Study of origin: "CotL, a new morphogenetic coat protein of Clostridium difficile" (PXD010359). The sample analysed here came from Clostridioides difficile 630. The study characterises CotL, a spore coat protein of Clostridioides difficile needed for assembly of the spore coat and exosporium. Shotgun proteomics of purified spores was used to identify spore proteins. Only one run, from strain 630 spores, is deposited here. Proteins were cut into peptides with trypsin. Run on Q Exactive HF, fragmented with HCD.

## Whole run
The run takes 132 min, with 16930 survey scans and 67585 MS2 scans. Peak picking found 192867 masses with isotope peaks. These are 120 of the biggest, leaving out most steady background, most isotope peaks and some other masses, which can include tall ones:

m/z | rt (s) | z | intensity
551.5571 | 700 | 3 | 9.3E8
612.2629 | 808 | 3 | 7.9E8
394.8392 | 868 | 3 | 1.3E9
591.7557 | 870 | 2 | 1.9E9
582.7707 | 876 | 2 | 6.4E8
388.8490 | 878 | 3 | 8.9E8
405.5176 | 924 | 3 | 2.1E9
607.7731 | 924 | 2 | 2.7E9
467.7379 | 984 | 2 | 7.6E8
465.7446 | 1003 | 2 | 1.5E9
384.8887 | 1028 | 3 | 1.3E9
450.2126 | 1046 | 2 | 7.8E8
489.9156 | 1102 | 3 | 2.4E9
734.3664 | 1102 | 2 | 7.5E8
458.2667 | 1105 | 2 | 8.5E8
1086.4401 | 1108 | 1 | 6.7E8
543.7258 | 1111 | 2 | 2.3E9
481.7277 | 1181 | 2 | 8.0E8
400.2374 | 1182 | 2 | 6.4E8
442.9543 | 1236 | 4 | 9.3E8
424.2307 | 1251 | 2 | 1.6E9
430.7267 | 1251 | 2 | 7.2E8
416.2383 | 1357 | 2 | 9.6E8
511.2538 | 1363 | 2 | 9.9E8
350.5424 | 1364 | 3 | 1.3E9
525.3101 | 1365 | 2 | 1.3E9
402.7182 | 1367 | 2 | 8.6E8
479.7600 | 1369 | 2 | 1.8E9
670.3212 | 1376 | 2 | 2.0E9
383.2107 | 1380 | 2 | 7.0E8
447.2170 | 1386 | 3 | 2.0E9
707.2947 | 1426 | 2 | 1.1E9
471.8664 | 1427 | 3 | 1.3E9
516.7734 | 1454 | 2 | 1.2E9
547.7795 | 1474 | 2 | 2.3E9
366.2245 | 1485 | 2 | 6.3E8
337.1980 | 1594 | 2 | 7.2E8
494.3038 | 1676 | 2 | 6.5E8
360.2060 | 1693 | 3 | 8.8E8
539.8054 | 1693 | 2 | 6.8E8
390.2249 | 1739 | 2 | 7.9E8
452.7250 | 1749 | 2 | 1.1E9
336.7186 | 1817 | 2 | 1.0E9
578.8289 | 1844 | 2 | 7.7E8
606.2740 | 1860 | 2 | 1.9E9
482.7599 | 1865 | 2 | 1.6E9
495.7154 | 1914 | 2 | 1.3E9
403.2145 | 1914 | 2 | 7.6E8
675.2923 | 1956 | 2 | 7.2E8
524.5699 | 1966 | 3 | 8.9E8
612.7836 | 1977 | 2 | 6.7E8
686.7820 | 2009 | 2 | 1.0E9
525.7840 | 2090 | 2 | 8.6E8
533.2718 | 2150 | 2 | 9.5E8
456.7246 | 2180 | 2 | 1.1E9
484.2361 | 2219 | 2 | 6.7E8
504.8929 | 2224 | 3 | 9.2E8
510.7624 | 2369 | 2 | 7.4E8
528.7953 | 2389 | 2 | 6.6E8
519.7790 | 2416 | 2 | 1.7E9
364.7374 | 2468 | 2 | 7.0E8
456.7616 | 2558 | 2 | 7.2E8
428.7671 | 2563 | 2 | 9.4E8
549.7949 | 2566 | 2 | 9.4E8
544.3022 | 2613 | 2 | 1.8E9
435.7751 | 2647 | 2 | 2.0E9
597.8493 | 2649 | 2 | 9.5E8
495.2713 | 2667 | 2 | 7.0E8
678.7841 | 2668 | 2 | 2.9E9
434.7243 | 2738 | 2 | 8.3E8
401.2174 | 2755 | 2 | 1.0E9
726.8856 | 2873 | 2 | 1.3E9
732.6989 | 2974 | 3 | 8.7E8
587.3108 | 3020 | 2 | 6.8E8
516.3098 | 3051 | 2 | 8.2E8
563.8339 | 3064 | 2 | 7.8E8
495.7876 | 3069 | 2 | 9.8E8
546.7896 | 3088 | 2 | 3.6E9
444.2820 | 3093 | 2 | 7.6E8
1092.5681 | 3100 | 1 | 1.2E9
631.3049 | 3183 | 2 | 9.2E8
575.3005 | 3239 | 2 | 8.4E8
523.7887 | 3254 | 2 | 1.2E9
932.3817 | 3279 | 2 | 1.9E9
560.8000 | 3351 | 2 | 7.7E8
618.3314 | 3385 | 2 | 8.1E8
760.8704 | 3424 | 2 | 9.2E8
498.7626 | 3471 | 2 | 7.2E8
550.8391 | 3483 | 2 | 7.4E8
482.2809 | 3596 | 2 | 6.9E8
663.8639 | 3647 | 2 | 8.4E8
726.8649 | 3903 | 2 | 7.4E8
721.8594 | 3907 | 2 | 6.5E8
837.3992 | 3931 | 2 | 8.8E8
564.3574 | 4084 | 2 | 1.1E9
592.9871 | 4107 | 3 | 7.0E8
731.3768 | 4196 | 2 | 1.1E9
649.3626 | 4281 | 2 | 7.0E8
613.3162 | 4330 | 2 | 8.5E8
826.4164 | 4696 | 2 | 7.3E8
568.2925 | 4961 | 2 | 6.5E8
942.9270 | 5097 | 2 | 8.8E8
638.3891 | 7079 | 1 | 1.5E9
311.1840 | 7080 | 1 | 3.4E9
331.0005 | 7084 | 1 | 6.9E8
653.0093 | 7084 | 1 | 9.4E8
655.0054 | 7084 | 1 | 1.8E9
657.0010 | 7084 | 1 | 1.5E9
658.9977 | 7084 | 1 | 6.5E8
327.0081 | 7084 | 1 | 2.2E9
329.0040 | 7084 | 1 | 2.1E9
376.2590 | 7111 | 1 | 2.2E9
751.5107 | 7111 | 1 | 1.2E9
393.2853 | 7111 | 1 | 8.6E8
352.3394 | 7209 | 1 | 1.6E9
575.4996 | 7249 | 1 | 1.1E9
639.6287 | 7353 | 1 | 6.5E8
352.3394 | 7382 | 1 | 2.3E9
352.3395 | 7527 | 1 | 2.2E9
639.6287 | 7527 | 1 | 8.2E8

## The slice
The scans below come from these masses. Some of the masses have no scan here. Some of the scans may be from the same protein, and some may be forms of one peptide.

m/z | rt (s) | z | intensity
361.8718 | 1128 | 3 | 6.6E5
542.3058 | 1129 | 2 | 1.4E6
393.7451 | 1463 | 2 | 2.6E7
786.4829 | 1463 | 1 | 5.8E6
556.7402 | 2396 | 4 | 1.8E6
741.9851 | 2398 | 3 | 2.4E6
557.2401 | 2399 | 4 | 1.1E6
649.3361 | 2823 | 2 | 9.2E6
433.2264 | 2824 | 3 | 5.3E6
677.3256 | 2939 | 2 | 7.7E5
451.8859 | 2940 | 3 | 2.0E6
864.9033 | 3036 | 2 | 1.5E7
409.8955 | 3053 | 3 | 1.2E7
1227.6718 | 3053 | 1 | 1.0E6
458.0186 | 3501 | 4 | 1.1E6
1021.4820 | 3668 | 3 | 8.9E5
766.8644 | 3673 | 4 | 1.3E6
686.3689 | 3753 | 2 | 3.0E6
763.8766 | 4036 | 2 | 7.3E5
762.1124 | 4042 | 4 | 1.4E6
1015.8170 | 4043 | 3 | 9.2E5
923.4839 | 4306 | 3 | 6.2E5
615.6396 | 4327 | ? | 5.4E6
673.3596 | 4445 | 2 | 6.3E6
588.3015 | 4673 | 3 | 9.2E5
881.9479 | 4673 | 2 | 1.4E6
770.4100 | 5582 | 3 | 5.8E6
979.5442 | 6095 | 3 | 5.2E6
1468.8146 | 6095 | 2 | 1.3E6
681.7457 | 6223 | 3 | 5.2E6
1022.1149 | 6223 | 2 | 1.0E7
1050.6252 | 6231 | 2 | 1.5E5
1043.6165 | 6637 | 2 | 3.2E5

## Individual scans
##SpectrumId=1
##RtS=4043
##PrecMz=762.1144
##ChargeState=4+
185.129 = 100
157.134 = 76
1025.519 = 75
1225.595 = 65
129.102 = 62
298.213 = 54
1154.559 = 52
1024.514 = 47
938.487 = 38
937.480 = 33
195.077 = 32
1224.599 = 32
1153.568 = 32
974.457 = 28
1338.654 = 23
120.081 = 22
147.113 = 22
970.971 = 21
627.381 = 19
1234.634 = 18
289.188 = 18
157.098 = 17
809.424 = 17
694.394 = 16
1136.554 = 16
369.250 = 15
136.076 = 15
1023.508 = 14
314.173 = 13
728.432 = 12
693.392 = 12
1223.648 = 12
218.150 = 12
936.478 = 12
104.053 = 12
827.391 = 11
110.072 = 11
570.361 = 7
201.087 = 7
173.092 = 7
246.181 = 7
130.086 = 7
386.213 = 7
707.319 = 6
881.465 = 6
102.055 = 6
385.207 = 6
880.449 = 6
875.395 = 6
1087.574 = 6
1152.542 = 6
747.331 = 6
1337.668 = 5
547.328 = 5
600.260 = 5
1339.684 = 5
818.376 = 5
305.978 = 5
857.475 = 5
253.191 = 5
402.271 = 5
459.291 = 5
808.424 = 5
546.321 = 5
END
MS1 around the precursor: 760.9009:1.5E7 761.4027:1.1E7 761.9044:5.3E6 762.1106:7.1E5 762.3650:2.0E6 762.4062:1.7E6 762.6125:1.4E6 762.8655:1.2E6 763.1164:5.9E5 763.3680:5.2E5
What each peak is: y1 at 147.113; y2 at 218.150; y3 at 289.188; y4 at 402.271; y6 at 570.361; y7 at 627.381; y8 at 728.432; y9 at 857.475; y11 at 1087.574; y12 at 1234.634; y20(2+) at 970.971; b2 at 157.098; b8 at 827.391; b9 at 974.457; y1-17 at 130.086; y23-18(2+) at 1136.554; a2 at 129.102; int(PMHYA) at 600.260; int(PMHYAF) at 747.331; imm(E) at 102.055; imm(M) at 104.053; imm(H) at 110.072; imm(F) at 120.081; imm(Y) at 136.076
Top hit: GVAPMHYAFMGGGGNQHVFTEETGPAIAAK
Match confidence: 0.99
Protein: Proline reductase (Selenocysteine) (prdB, Q17ZY6)

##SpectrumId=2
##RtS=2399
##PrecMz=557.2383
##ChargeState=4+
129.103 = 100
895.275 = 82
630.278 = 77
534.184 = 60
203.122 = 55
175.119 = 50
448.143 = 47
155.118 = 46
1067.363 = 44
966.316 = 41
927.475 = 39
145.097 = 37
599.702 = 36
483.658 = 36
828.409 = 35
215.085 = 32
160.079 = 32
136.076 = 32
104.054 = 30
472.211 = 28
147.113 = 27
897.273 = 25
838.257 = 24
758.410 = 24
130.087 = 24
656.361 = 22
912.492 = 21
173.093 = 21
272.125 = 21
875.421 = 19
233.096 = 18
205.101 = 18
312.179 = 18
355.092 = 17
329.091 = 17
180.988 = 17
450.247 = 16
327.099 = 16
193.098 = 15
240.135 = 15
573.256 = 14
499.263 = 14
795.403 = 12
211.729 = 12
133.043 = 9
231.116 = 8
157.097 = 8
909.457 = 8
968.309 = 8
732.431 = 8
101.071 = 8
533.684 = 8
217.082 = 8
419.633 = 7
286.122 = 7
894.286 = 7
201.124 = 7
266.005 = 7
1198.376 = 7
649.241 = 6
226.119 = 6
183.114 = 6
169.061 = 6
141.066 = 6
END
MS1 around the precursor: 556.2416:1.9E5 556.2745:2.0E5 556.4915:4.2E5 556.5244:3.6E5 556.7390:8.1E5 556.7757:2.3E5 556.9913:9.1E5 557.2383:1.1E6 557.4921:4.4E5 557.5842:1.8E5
What each peak is: no assignments
Top hit: no reliable match

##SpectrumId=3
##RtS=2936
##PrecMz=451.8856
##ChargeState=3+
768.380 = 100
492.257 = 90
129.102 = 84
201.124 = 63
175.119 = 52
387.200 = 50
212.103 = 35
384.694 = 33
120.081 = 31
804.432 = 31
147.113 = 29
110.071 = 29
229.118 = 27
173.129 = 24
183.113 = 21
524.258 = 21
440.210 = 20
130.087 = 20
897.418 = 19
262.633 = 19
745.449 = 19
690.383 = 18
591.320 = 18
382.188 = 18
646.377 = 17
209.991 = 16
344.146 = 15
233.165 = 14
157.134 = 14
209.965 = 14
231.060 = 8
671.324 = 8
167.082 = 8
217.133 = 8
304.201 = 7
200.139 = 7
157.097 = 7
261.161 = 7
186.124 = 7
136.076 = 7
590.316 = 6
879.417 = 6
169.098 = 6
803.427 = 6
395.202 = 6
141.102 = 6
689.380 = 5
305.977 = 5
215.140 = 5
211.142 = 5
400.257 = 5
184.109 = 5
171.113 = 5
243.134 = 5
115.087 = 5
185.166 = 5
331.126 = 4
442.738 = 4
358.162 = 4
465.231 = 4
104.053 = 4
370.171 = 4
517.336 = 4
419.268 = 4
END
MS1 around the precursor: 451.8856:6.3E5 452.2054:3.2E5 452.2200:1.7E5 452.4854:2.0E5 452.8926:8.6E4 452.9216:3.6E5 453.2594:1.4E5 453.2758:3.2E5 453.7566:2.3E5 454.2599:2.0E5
What each peak is: y1 at 175.119; y3 at 387.200; y4 at 524.258; y4(2+) at 262.633; y5 at 671.324; y6 at 768.380; y6(2+) at 384.694; y7 at 897.418; b2 at 229.118; b3 at 344.146; y3-17 at 370.171; y7-18 at 879.417; y7-18(2+) at 440.210; a2 at 201.124; int(IE-28) at 215.140; int(DD) at 231.060; int(IE) at 243.134; int(DIE) at 358.162; int(PFH) at 382.188; imm(H) at 110.071; imm(F) at 120.081
Top hit: LDDIEPFHPDR
Match confidence: 0.99
Protein: Signal recognition particle protein (ffh, Q18BB4)

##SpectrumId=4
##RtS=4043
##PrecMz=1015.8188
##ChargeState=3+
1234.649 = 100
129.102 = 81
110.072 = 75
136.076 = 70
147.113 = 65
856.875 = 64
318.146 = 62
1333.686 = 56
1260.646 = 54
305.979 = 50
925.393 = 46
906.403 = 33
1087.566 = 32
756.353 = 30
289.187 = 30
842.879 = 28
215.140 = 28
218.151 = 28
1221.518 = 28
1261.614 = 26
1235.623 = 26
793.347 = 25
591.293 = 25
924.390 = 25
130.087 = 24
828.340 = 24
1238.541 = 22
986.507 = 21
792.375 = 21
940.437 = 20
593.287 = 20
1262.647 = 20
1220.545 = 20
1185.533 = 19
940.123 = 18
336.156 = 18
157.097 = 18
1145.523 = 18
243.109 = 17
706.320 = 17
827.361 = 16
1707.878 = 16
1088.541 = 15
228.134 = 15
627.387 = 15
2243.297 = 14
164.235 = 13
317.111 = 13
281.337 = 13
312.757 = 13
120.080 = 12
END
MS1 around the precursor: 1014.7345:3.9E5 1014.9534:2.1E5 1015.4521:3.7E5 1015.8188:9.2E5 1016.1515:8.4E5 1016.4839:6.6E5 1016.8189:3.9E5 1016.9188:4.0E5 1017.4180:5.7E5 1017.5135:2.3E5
The same neutral mass as scan 1, in a different charge state and at about the same time. The peaks in common include that scan's b2, y1, y2, y3, y7, y11 and y12.
What each peak is: y1 at 147.113; y2 at 218.151; y3 at 289.187; y7 at 627.387; y10 at 986.507; y11 at 1087.566; y12 at 1234.649; y13 at 1333.686; b2 at 157.097; b3 at 228.134; b6 at 593.287; b7 at 756.353; b17(2+) at 856.875; b18(2+) at 906.403; b24(2+) at 1238.541; y1-17 at 130.087; a2 at 129.102; int(NQ) at 243.109; imm(H) at 110.072; imm(F) at 120.080; imm(Y) at 136.076
Top hit: GVAPMHYAFMGGGGNQHVFTEETGPAIAAK
Match confidence: 0.90
Protein: Proline reductase (Selenocysteine) (prdB, Q17ZY6)

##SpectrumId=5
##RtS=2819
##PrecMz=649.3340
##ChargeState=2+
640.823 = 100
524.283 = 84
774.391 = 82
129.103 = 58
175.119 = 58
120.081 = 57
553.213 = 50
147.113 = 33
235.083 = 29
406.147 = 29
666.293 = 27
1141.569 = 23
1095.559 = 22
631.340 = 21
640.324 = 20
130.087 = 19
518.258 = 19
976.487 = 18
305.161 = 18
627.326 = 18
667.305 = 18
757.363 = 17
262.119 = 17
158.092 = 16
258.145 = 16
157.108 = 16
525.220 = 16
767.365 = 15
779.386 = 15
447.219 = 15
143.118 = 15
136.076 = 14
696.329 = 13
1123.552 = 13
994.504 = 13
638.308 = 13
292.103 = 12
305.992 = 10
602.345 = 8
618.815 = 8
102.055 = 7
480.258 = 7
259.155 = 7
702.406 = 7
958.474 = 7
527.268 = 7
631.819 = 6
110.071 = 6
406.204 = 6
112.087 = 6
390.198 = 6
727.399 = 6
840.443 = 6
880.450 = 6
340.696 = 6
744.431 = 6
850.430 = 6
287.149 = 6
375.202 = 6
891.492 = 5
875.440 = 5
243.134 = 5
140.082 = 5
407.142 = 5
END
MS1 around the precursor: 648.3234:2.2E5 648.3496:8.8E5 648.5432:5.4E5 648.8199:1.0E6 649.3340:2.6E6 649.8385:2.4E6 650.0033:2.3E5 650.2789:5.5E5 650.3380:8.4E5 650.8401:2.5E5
What each peak is: y1 at 175.119; y4 at 524.283; y6 at 696.329; y7 at 767.365; y8 at 880.450; y9 at 994.504; y10 at 1141.569; b5 at 602.345; b7 at 774.391; b8 at 875.440; b9 at 976.487; b10 at 1123.552; y1-18 at 157.108; y1-17 at 158.092; y2-17 at 305.161; y3-17 at 406.204; b2-17 at 287.149; b7-17 at 757.363; b9-18 at 958.474; a10 at 1095.559; prec-18(2+) at 640.324; prec-17(2+) at 640.823; int(FN) at 262.119; int(FNL) at 375.202; imm(R-17) at 112.087; imm(F) at 120.081
Top hit: RFNLAGDTTFR
Match confidence: 0.99
Protein: Proline reductase (Selenocysteine) (prdB, Q17ZY6)

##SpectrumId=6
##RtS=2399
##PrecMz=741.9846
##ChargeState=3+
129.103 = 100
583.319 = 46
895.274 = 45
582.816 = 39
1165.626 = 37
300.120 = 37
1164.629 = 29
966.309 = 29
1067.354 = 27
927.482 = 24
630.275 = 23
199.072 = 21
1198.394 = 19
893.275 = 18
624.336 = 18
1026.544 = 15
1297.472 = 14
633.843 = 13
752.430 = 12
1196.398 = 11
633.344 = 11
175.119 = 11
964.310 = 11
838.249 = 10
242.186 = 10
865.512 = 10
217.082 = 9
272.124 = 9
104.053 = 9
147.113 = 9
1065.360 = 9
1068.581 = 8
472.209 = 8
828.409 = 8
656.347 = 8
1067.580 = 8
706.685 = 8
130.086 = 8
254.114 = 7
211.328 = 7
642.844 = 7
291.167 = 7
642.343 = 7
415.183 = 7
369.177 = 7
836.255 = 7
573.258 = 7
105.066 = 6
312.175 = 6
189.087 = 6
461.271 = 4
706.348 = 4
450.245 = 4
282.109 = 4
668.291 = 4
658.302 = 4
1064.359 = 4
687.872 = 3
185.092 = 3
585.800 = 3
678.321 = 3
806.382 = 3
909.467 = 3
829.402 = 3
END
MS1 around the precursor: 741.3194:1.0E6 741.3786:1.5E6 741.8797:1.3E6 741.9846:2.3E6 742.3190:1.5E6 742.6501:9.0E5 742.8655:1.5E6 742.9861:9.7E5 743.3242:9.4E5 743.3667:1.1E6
What each peak is: no assignments
Top hit: unassigned

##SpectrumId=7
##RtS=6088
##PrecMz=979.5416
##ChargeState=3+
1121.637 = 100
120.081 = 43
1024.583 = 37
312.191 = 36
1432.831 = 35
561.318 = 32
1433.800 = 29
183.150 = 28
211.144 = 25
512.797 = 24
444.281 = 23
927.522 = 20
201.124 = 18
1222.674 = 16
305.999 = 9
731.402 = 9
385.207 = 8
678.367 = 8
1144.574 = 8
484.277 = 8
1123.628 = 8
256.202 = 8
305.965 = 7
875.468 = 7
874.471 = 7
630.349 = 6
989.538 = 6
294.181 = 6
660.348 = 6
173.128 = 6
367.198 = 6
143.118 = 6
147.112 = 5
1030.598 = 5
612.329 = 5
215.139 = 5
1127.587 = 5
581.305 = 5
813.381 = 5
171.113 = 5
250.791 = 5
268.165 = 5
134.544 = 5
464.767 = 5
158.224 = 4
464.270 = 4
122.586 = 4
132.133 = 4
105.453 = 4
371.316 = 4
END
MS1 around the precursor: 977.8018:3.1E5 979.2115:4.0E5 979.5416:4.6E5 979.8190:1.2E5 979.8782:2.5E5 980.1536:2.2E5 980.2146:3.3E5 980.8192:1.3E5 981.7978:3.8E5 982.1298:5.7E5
What each peak is: y1 at 147.112; y4 at 444.281; y6 at 731.402; y8 at 927.522; y8(2+) at 464.270; y9 at 1024.583; y9(2+) at 512.797; y10 at 1121.637; y10(2+) at 561.318; y11 at 1222.674; y13 at 1432.831; b2 at 201.124; b6 at 630.349; b11 at 1144.574; b4-18 at 385.207; b5-18 at 484.277; b6-18 at 612.329; a2 at 173.128; int(GL-28) at 143.118; int(GL) at 171.113; int(PI-28) at 183.150; int(PI) at 211.144; int(LT) at 215.139; int(PPV) at 294.181; int(PIT) at 312.191; int(PPVWT) at 581.305; imm(F) at 120.081; y8(2+)+i at 464.767
Top hit: SLTTVQGLQSEIFVPITPPPVWTPVTK selected as M+1
Match confidence: 0.85
Next best: none of these (prob. 0.15)
Protein: Proline reductase (Selenocysteine) (prdB, Q17ZY6)

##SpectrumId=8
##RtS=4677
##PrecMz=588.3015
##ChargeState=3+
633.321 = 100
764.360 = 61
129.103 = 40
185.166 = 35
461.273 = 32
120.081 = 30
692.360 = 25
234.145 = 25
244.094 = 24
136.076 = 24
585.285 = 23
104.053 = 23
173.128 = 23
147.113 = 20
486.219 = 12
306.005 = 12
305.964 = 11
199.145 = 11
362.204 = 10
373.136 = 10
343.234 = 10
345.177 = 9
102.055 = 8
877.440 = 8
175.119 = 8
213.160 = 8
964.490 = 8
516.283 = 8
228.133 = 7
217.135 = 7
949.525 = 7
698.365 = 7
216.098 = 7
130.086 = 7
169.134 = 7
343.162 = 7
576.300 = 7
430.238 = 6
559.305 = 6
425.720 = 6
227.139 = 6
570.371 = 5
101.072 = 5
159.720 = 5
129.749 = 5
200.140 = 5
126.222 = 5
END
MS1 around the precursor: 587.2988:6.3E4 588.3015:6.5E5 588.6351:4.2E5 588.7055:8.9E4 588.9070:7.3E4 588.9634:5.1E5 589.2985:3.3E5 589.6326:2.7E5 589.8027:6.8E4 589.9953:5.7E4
What each peak is: y1 at 147.113; y2 at 234.145; y3 at 362.204; y4 at 461.273; y5 at 576.300; y6 at 633.321; y7 at 764.360; y8 at 877.440; b2 at 213.160; b5 at 585.285; b6 at 698.365; y1-18 at 129.103; y1-17 at 130.086; y3-17 at 345.177; a2 at 185.166; int(VQ-28) at 200.140; int(QS) at 216.098; int(VQ) at 228.133; int(NE) at 244.094; int(VNE) at 343.162; int(NEE) at 373.136; int(NEEL) at 486.219; imm(Q) at 101.072; imm(E) at 102.055; imm(M) at 104.053
Top hit: IVNEELTSLMGDVQSK
Match confidence: 0.99
Protein: Signal recognition particle protein (ffh, Q18BB4)

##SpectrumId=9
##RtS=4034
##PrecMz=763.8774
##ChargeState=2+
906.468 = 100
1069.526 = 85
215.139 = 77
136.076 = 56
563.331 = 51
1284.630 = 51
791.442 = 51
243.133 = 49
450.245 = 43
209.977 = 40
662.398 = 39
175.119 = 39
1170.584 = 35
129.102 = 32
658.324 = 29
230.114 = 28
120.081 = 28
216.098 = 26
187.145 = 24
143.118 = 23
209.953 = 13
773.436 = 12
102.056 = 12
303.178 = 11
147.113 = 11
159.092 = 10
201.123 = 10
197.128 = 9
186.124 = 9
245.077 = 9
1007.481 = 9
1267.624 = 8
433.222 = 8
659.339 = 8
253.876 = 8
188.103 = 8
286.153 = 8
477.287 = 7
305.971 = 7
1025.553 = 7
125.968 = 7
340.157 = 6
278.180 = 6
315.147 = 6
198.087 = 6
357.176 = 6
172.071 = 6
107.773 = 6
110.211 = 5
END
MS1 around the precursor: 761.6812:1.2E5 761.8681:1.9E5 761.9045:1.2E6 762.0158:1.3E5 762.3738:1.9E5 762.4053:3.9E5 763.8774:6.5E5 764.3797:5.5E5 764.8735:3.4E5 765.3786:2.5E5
What each peak is: y1 at 175.119; y2 at 303.178; y3 at 450.245; y4 at 563.331; y5 at 662.398; y6 at 791.442; y7 at 906.468; y8 at 1069.526; y9 at 1170.584; y10 at 1284.630; b2 at 243.133; b3 at 357.176; y2-17 at 286.153; y3-17 at 433.222; y6-18 at 773.436; a2 at 215.139; int(NT-28) at 188.103; int(NT-18) at 198.087; int(NT) at 216.098; int(DE) at 245.077; imm(E) at 102.056; imm(F) at 120.081; imm(Y) at 136.076
Top hit: LENTYDEVLFQR
Match confidence: 0.99
Protein: ABC-type transport system, multidrug-family ATP-binding protein/permease (CD630_14720, Q18BZ2)

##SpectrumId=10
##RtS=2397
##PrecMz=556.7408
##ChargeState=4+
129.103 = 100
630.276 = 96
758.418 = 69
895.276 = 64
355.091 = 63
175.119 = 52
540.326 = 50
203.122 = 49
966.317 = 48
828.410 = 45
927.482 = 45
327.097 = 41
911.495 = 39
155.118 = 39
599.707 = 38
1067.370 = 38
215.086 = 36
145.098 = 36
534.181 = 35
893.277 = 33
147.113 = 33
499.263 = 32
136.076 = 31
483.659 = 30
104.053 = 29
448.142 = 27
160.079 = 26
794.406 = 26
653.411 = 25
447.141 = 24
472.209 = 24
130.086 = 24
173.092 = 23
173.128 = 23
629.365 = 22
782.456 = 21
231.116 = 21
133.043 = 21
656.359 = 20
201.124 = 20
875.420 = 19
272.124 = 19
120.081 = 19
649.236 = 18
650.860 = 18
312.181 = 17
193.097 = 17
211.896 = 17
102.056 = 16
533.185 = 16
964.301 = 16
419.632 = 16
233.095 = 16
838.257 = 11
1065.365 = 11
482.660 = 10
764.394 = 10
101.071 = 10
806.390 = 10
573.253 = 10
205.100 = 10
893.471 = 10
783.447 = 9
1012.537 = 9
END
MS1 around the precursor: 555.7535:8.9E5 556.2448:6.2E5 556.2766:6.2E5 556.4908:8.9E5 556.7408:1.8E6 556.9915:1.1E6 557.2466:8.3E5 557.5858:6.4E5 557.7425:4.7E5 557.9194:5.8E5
What each peak is: no assignments
Top hit: unknown

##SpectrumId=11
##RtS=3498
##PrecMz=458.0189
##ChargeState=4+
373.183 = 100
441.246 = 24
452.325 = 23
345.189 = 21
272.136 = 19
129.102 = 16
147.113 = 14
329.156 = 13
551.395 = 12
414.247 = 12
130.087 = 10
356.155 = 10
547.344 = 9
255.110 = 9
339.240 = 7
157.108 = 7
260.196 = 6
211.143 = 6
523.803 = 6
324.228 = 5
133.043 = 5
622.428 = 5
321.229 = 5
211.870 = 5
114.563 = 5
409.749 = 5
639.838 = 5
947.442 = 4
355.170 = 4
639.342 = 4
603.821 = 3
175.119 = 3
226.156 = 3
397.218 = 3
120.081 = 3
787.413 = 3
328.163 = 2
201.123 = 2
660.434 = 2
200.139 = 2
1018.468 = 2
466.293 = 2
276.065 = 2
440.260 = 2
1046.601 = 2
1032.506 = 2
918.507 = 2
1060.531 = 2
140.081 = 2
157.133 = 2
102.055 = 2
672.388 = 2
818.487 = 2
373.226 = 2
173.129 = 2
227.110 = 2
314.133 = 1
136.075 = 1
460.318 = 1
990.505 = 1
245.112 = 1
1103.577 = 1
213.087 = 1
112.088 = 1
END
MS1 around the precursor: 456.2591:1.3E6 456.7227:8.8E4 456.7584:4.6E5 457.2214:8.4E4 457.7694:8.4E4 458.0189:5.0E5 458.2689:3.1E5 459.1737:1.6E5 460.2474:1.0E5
What each peak is: y1 at 147.113; y2 at 260.196; y7 at 818.487; y7(2+) at 409.749; y8(2+) at 466.293; y9 at 1046.601; y9(2+) at 523.803; y10(2+) at 603.821; y11(2+) at 639.342; b2 at 226.156; b3 at 339.240; b4 at 452.325; b5 at 551.395; b6 at 622.428; y1-18 at 129.102; y1-17 at 130.087; b3-18 at 321.229; int(PLL) at 324.228; imm(R-17) at 112.088; imm(C(cam)) at 133.043; imm(Y) at 136.075; y11(2+)+i at 639.838
Top hit: KPLLVAC[Carbamidomethyl]DIYRPAAIK selected as M+1
Match confidence: 0.99
Protein: Signal recognition particle protein (ffh, Q18BB4)

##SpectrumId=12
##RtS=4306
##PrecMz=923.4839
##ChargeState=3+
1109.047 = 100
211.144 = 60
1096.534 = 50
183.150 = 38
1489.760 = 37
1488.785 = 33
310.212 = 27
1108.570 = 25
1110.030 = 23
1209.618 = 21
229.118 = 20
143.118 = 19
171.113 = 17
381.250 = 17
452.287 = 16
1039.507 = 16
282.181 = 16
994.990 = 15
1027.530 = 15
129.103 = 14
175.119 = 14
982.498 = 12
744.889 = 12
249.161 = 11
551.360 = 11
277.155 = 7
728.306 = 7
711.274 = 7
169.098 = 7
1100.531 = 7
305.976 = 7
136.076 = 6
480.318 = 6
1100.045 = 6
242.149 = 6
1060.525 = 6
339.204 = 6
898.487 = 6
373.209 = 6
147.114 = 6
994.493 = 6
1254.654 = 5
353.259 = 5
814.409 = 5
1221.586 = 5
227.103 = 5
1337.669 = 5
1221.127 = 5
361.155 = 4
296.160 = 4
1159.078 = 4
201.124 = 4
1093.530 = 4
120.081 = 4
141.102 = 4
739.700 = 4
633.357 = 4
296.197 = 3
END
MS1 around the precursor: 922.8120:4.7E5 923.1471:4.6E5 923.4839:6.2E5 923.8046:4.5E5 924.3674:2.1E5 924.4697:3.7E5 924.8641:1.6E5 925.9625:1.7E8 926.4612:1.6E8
What each peak is: y1 at 175.119; y7 at 898.487; y8 at 1027.530; y10 at 1254.654; y12 at 1488.785; y12(2+) at 744.889; y18(2+) at 994.493; b2 at 171.113; b3 at 242.149; b4 at 339.204; b5 at 452.287; b6 at 551.360; y20-17(2+) at 1100.045; a2 at 143.118; int(APL) at 282.181; int(PLV) at 310.212; int(MQT) at 361.155; int(VAPL) at 381.250; y18(2+)+i at 994.990
Top hit: AVAPLVPMGANAGEPHNIEMQTHILR selected as M+2
Match confidence: 0.50
Next best: AVAPLVPMGAN[Deamidated]AGEPHNIEMQTHILR selected as M+1 (prob. 0.40)
Protein: Proline reductase (Selenocysteine) (prdB, Q17ZY6)

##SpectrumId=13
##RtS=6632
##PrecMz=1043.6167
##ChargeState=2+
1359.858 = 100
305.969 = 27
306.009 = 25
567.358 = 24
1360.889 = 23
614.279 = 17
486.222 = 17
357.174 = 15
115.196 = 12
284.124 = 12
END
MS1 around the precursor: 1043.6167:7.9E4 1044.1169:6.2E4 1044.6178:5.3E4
What each peak is: y5 at 567.358; y13 at 1359.858; b3 at 357.174; b4 at 486.222; b6 at 614.279
Top hit: [Carbamyl]-AIEEAGIPTIIIAALPPVVR
Match confidence: 0.40
Next best: none of these (prob. 0.60)
Protein: Proline reductase (Selenocysteine) (prdB, Q17ZY6), if the peptide is right

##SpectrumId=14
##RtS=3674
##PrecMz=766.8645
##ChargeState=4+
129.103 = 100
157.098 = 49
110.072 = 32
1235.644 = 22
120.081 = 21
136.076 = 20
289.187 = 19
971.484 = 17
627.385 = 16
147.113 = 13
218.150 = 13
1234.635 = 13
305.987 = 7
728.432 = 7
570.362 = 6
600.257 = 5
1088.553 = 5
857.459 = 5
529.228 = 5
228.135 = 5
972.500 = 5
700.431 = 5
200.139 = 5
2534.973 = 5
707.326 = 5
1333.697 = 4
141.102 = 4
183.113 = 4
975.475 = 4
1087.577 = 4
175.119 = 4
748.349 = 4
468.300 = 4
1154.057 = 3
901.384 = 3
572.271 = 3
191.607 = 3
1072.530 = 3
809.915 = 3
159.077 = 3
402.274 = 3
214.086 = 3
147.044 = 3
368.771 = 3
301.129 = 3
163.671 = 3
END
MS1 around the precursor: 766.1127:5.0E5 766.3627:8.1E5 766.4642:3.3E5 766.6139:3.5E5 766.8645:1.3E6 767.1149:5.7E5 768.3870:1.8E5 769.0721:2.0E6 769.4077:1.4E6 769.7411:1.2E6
What each peak is: y1 at 147.113; y2 at 218.150; y3 at 289.187; y4 at 402.274; y6 at 570.362; y7 at 627.385; y8 at 728.432; y11 at 1087.577; y12 at 1234.635; y13 at 1333.697; b2 at 157.098; b3 at 228.135; a2 at 129.103; a3 at 200.139; int(TG) at 159.077; int(HY) at 301.129; int(PMHY) at 529.228; int(PMHYA) at 600.257; imm(H) at 110.072; imm(F) at 120.081; imm(Y) at 136.076; y12+i at 1235.644
Top hit: GVAPMHYAFM[Oxidation]GGGGNQHVFTEETGPAIAAK selected as M+3
Match confidence: 0.50
Next best: GVAPM[Oxidation]HYAFMGGGGNQHVFTEETGPAIAAK selected as M+3 (prob. 0.30); GVAPM[Oxidation]HYAFMGGGGN[Deamidated]QHVFTEETGPAIAAK selected as M+2 (prob. 0.05)
Protein: Proline reductase (Selenocysteine) (prdB, Q17ZY6)

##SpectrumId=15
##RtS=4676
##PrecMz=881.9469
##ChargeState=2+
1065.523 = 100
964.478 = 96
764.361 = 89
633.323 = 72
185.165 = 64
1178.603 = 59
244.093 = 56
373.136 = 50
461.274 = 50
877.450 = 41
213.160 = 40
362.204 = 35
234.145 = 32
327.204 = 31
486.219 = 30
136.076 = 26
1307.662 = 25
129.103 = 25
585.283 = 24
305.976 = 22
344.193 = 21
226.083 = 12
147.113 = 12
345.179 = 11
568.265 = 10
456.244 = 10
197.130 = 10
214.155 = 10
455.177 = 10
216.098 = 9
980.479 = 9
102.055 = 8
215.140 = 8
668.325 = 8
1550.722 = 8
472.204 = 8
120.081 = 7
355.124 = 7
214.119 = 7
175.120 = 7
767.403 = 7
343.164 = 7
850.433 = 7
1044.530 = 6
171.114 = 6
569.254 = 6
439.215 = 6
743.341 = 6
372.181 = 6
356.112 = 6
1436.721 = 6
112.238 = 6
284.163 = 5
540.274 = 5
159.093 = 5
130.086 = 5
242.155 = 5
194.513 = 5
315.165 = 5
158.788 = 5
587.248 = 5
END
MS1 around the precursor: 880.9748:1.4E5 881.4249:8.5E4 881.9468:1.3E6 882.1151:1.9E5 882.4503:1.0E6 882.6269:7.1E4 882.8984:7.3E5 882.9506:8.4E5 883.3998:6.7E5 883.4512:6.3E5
The same neutral mass as scan 8, in a different charge state and at about the same time. Recurring here: scan 8's b5, y1, y2, y3, y4, y6, y7 and y8.
What each peak is: y1 at 147.113; y2 at 234.145; y3 at 362.204; y4 at 461.274; y6 at 633.323; y7 at 764.361; y8 at 877.450; y9 at 964.478; y10 at 1065.523; y11 at 1178.603; y12 at 1307.662; y13 at 1436.721; y14 at 1550.722; b2 at 213.160; b3 at 327.204; b4 at 456.244; b5 at 585.283; y1-18 at 129.103; y1-17 at 130.086; y3-18 at 344.193; y3-17 at 345.179; b4-17 at 439.215; b5-17 at 568.265; a2 at 185.165; int(LT-18) at 197.130; int(VN) at 214.119; int(LT) at 215.140; int(QS) at 216.098; int(NE-18) at 226.083; int(NE) at 244.093; int(VQS) at 315.165; int(VNE) at 343.164; int(NEE-18) at 355.124; int(NEE) at 373.136; int(VNEE) at 472.204; int(NEEL) at 486.219; imm(E) at 102.055
Top hit: IVNEELTSLMGDVQSK
Match confidence: 0.99
Protein: Signal recognition particle protein (ffh, Q18BB4)

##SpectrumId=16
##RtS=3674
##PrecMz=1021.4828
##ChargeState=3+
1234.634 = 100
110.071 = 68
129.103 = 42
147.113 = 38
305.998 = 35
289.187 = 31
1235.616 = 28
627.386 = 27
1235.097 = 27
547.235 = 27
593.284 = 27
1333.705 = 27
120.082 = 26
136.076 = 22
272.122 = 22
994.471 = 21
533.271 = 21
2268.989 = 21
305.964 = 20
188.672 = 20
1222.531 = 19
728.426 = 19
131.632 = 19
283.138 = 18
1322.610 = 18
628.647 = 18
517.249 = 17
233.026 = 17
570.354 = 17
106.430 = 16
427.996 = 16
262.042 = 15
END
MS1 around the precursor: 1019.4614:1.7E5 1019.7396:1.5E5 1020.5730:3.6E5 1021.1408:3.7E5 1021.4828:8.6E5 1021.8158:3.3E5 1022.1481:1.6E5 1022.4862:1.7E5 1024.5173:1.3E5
What each peak is: y1 at 147.113; y3 at 289.187; y6 at 570.354; y7 at 627.386; y8 at 728.426; y12 at 1234.634; y13 at 1333.705; y24(2+) at 1235.097; b6 at 593.284; a2 at 129.103; imm(H) at 110.071; imm(F) at 120.082; imm(Y) at 136.076
Top hit: GVAPMHYAFM[Oxidation]GGGGNQHVFTEETGPAIAAK selected as M+1
Match confidence: 0.85
Next best: none of these (prob. 0.15)
Protein: Proline reductase (Selenocysteine) (prdB, Q17ZY6)

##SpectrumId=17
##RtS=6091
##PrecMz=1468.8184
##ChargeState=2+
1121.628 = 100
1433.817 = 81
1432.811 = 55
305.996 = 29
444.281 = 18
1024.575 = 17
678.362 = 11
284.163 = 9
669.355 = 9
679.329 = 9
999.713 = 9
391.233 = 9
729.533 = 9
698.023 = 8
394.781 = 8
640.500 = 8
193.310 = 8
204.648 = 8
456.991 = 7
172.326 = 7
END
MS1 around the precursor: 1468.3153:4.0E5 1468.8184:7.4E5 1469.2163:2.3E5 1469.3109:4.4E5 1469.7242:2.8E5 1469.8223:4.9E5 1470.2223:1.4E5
What each peak is: y4 at 444.281; y9 at 1024.575; y10 at 1121.628; y13 at 1432.811; b3-18 at 284.163; b7-18 at 669.355; int(PPPV) at 391.233; int(PPPVWT) at 678.362; y13+i at 1433.817
Top hit: SLTTVQGLQSEIFVPITPPPVWTPVTK selected as M+1
Match confidence: 0.60
Next best: none of these (prob. 0.40)
Protein: Proline reductase (Selenocysteine) (prdB, Q17ZY6), if the peptide is right

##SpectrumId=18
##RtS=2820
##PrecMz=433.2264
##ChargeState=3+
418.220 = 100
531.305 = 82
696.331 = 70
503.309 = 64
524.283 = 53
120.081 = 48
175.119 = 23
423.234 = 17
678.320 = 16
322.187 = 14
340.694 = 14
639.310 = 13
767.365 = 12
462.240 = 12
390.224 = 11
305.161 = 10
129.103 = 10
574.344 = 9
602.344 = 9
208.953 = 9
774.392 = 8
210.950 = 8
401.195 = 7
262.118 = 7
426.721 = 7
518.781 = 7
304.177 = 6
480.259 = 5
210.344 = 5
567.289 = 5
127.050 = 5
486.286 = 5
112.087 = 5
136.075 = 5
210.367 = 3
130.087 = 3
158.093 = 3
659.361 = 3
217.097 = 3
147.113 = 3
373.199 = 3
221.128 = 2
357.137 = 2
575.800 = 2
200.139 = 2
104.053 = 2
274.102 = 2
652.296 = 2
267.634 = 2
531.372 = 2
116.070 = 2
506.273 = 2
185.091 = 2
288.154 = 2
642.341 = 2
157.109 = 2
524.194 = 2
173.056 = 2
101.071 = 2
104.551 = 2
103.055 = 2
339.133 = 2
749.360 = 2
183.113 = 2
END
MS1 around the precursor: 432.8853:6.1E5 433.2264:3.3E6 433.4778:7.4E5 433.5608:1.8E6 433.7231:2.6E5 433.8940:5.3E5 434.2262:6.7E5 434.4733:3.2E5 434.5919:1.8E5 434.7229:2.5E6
The same neutral mass as scan 5, at another charge and at about the same time. The peaks in common include scan 5's b5, b7, y1, y4, y6 and y7.
What each peak is: y1 at 175.119; y2 at 322.187; y3 at 423.234; y4 at 524.283; y5 at 639.310; y6 at 696.331; y7 at 767.365; b2 at 304.177; b3 at 418.220; b4 at 531.305; b5 at 602.344; b6 at 659.361; b7 at 774.392; y1-18 at 157.109; y1-17 at 158.093; y2-17 at 305.161; y4-18 at 506.273; y6-18 at 678.320; y7-18 at 749.360; b3-17 at 401.195; b6-17 at 642.341; a3 at 390.224; a4 at 503.309; a5 at 574.344; int(GD) at 173.056; int(FN) at 262.118; int(GDT) at 274.102; imm(R-17) at 112.087; imm(F) at 120.081
Top hit: RFNLAGDTTFR
Match confidence: 0.99
Protein: Proline reductase (Selenocysteine) (prdB, Q17ZY6)

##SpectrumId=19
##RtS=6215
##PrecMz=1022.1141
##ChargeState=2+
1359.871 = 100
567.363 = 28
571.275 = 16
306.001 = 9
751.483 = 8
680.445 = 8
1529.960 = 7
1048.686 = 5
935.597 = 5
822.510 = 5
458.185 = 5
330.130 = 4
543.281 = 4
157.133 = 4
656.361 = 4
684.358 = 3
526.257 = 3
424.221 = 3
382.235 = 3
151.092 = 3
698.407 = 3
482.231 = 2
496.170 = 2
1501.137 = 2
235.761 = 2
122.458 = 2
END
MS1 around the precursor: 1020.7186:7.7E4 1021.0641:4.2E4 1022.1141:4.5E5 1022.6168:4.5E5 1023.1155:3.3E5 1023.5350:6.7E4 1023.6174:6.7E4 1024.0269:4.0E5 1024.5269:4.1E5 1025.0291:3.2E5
What each peak is: y5 at 567.363; y6 at 680.445; y7 at 751.483; y8 at 822.510; y9 at 935.597; y10 at 1048.686; y13 at 1359.871; y15 at 1529.960; b6 at 571.275; b7 at 684.358; a2 at 157.133; a7 at 656.361; int(EEA) at 330.130
Top hit: AIEEAGIPTIIIAALPPVVR
Match confidence: 0.90
Protein: Proline reductase (Selenocysteine) (prdB, Q17ZY6)

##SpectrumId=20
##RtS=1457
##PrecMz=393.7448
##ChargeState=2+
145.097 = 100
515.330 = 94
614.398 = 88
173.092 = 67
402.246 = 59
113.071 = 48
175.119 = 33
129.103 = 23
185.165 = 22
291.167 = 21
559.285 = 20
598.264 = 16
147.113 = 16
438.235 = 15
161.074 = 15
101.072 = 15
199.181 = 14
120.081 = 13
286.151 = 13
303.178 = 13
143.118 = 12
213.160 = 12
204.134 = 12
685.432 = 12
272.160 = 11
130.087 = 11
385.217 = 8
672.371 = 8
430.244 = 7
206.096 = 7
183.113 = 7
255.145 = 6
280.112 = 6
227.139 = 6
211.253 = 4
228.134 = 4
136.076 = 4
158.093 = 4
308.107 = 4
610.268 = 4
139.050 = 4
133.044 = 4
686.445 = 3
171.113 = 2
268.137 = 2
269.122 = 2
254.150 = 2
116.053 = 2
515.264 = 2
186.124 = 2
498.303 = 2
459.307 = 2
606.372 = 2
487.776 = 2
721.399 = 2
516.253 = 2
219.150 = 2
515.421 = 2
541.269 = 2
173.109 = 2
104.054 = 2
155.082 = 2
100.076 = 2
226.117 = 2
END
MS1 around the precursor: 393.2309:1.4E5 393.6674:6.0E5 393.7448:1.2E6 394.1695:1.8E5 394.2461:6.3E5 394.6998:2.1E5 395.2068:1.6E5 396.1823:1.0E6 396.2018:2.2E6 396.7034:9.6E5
What each peak is: y1 at 175.119; y2 at 303.178; y3 at 402.246; y4 at 515.330; y5 at 614.398; y6 at 685.432; b2 at 173.092; b3 at 272.160; y1-17 at 158.093; y2-17 at 286.151; y3-17 at 385.217; y4-17 at 498.303; b2-18 at 155.082; b3-18 at 254.150; a2 at 145.097; int(AV-28) at 143.118; int(AV) at 171.113; int(VI-28) at 185.165; int(VI) at 213.160; int(VQ) at 228.134; imm(Q) at 101.072
Top hit: TAVIVQR
Match confidence: 0.99
Protein: Proline reductase (Selenocysteine) (prdB, Q17ZY6)

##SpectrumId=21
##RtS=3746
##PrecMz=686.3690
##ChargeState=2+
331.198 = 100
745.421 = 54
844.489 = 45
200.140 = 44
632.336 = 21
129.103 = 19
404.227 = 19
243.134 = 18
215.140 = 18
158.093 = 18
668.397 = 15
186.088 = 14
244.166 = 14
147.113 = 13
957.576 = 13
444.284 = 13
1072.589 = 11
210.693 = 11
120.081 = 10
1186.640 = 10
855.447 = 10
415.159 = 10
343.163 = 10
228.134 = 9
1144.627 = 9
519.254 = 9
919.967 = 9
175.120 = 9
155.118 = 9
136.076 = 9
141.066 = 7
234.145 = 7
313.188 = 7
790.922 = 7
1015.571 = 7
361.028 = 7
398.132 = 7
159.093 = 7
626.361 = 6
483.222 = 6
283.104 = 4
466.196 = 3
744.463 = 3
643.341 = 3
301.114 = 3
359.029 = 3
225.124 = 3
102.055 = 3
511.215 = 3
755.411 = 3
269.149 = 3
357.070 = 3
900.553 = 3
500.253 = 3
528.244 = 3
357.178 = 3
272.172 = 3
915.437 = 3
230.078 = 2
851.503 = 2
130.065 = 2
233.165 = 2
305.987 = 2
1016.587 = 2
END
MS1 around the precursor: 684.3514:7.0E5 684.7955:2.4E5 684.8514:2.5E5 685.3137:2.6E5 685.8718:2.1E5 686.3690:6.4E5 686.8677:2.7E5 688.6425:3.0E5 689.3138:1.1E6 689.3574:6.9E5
What each peak is: y1 at 175.120; y4 at 404.227; y5 at 519.254; y6 at 632.336; y7 at 745.421; y8 at 844.489; y9 at 957.576; y10 at 1072.589; y11 at 1186.640; b2 at 186.088; b4 at 415.159; b5 at 528.244; b3-17 at 283.104; b4-17 at 398.132; b5-17 at 511.215; a2 at 158.093; int(AND) at 301.114; int(NDL) at 343.163
Top hit: NANDLVIIDTAGR
Match confidence: 0.90
Protein: Signal recognition particle protein (ffh, Q18BB4)

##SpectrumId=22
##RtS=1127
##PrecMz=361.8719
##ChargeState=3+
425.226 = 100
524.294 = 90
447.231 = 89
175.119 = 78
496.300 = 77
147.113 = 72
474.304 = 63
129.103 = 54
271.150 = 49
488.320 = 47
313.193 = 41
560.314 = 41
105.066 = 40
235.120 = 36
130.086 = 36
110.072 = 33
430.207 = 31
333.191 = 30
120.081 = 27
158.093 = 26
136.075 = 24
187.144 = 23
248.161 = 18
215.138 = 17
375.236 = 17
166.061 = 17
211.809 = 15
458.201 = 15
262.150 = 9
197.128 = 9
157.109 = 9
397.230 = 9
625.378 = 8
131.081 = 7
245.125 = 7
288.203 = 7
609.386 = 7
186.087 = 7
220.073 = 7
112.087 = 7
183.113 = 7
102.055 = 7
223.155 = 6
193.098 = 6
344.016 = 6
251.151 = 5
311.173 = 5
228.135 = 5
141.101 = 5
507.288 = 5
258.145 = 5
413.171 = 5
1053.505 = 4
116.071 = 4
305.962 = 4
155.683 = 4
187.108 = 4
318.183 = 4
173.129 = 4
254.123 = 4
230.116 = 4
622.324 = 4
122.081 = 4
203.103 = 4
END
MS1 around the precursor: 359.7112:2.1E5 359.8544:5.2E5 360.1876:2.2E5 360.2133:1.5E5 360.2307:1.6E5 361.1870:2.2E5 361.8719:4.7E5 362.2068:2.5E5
What each peak is: y1 at 175.119; y2 at 262.150; y3 at 333.191; y4 at 447.231; y5 at 560.314; b2 at 271.150; b4 at 425.226; b5 at 524.294; y1-18 at 157.109; y1-17 at 158.093; y2-17 at 245.125; y4-17 at 430.207; b2-17 at 254.123; a4 at 397.230; a5 at 496.300; imm(R-17) at 112.087
Top hit: RNPGVLNASR
Match confidence: 0.99
Protein: Signal recognition particle protein (ffh, Q18BB4)

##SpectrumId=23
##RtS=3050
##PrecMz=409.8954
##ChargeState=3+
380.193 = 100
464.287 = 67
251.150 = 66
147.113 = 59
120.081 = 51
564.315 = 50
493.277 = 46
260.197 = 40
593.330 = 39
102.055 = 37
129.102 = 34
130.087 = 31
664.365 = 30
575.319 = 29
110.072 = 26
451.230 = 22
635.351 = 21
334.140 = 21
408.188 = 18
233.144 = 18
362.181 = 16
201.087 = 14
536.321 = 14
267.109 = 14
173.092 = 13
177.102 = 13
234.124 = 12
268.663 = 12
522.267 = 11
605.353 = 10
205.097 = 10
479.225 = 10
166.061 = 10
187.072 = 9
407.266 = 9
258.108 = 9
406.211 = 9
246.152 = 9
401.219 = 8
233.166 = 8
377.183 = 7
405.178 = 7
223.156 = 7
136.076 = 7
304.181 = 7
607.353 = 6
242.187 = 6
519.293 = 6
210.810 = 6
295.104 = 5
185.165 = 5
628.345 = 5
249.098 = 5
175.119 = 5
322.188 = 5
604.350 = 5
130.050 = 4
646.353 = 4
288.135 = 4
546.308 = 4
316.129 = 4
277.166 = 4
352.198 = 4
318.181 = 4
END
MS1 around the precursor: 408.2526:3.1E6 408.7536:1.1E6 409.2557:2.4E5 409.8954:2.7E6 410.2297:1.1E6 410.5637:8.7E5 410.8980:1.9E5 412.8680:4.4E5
What each peak is: y1 at 147.113; y2 at 260.197; y3 at 407.266; y4 at 464.287; y5 at 593.330; y6 at 664.365; b2 at 251.150; b3 at 380.193; b4 at 493.277; b5 at 564.315; b6 at 635.351; b6(2+) at 318.181; y1-18 at 129.102; y1-17 at 130.087; y2-18 at 242.187; y5-18 at 575.319; y6-18 at 646.353; b3-18 at 362.181; b5-18 at 546.308; a2 at 223.156; a3 at 352.198; a5 at 536.321; a6 at 607.353; int(AE-28) at 173.092; int(GF-28) at 177.102; int(EG) at 187.072; int(AE) at 201.087; int(GF) at 205.097; int(HE-18) at 249.098; int(AEG) at 258.108; int(HE) at 267.109; int(EGF-18) at 316.129; int(EGF) at 334.140; int(AEGF) at 405.178; int(HELA) at 451.230; imm(E) at 102.055; imm(H) at 110.072; imm(F) at 120.081
Top hit: LHELAAEGFIK
Match confidence: 0.99
Protein: Proline reductase (Selenocysteine) (prdB, Q17ZY6)

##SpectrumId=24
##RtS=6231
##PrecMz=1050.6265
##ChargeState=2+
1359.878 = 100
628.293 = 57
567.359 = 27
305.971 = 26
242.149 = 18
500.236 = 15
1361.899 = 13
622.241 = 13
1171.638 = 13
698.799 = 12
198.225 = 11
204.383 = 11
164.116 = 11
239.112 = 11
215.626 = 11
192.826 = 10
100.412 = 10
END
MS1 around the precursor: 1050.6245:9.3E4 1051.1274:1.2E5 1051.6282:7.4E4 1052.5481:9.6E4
What each peak is: y5 at 567.359; y13 at 1359.878; b2 at 242.149; b4 at 500.236; b6 at 628.293
Top hit: [Carbamidomethyl]-AIEEAGIPTIIIAALPPVVR
Match confidence: 0.35
Next best: none of these (prob. 0.65)
Protein: Proline reductase (Selenocysteine) (prdB, Q17ZY6), if the peptide is right

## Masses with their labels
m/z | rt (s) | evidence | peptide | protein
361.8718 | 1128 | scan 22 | RNPGVLNASR | ffh
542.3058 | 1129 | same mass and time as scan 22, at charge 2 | RNPGVLNASR | ffh
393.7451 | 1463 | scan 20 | TAVIVQR | prdB
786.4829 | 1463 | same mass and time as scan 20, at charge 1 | TAVIVQR | prdB
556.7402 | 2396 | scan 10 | not assigned | -
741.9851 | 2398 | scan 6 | not assigned | -
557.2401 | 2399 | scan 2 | not assigned | -
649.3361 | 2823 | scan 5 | RFNLAGDTTFR | prdB
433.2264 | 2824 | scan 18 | RFNLAGDTTFR | prdB
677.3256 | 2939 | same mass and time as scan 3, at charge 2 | LDDIEPFHPDR | ffh
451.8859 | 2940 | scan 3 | LDDIEPFHPDR | ffh
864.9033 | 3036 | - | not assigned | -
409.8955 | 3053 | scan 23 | LHELAAEGFIK | prdB
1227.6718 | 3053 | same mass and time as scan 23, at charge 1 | LHELAAEGFIK | prdB
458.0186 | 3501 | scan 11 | KPLLVAC[Carbamidomethyl]DIYRPAAIK selected as M+1 | ffh
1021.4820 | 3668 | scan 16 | GVAPMHYAFM[Oxidation]GGGGNQHVFTEETGPAIAAK selected as M+1 | prdB
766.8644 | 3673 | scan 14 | GVAPMHYAFM[Oxidation]GGGGNQHVFTEETGPAIAAK selected as M+3 (modification uncertain) | prdB
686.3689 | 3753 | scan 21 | NANDLVIIDTAGR | ffh
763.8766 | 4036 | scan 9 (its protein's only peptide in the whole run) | LENTYDEVLFQR | ABC-type transport system, multidrug-family ATP-binding protein/permease (Q18BZ2) (rests on one peptide)
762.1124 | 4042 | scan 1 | GVAPMHYAFMGGGGNQHVFTEETGPAIAAK | prdB
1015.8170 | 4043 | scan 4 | GVAPMHYAFMGGGGNQHVFTEETGPAIAAK | prdB
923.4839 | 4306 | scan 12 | AVAPLVPMGANAGEPHNIEMQTHILR selected as M+2 (uncertain) | prdB
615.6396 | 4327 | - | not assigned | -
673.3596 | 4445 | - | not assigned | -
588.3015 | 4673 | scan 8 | IVNEELTSLMGDVQSK | ffh
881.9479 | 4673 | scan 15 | IVNEELTSLMGDVQSK | ffh
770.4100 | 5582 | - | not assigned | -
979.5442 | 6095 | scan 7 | SLTTVQGLQSEIFVPITPPPVWTPVTK selected as M+1 | prdB
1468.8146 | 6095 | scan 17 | SLTTVQGLQSEIFVPITPPPVWTPVTK selected as M+1 (uncertain) | prdB, if the peptide is right
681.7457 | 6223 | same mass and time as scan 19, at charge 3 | AIEEAGIPTIIIAALPPVVR | prdB
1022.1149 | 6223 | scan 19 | AIEEAGIPTIIIAALPPVVR | prdB
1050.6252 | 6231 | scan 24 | [Carbamidomethyl]-AIEEAGIPTIIIAALPPVVR (only a guess) | prdB, if the peptide is right
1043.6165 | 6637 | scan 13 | [Carbamyl]-AIEEAGIPTIIIAALPPVVR (only a guess) | prdB, if the peptide is right

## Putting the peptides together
- Scans 1, 4, 5, 7, 12, 14, 16, 18, 19, 20 and 23: 7 peptides of Proline reductase (Selenocysteine) (prdB, Q17ZY6). These scans cover residues 2-28, 50-60, 96-136, 157-183 and 190-215 of its 241 residues. Scans 13, 17 and 24 may belong here too.
- Scans 3, 8, 11, 15, 21 and 22: 5 peptides of Signal recognition particle protein (ffh, Q18BB4). These scans cover residues 78-93, 131-146, 182-194, 279-289 and 389-398 of its 450 residues.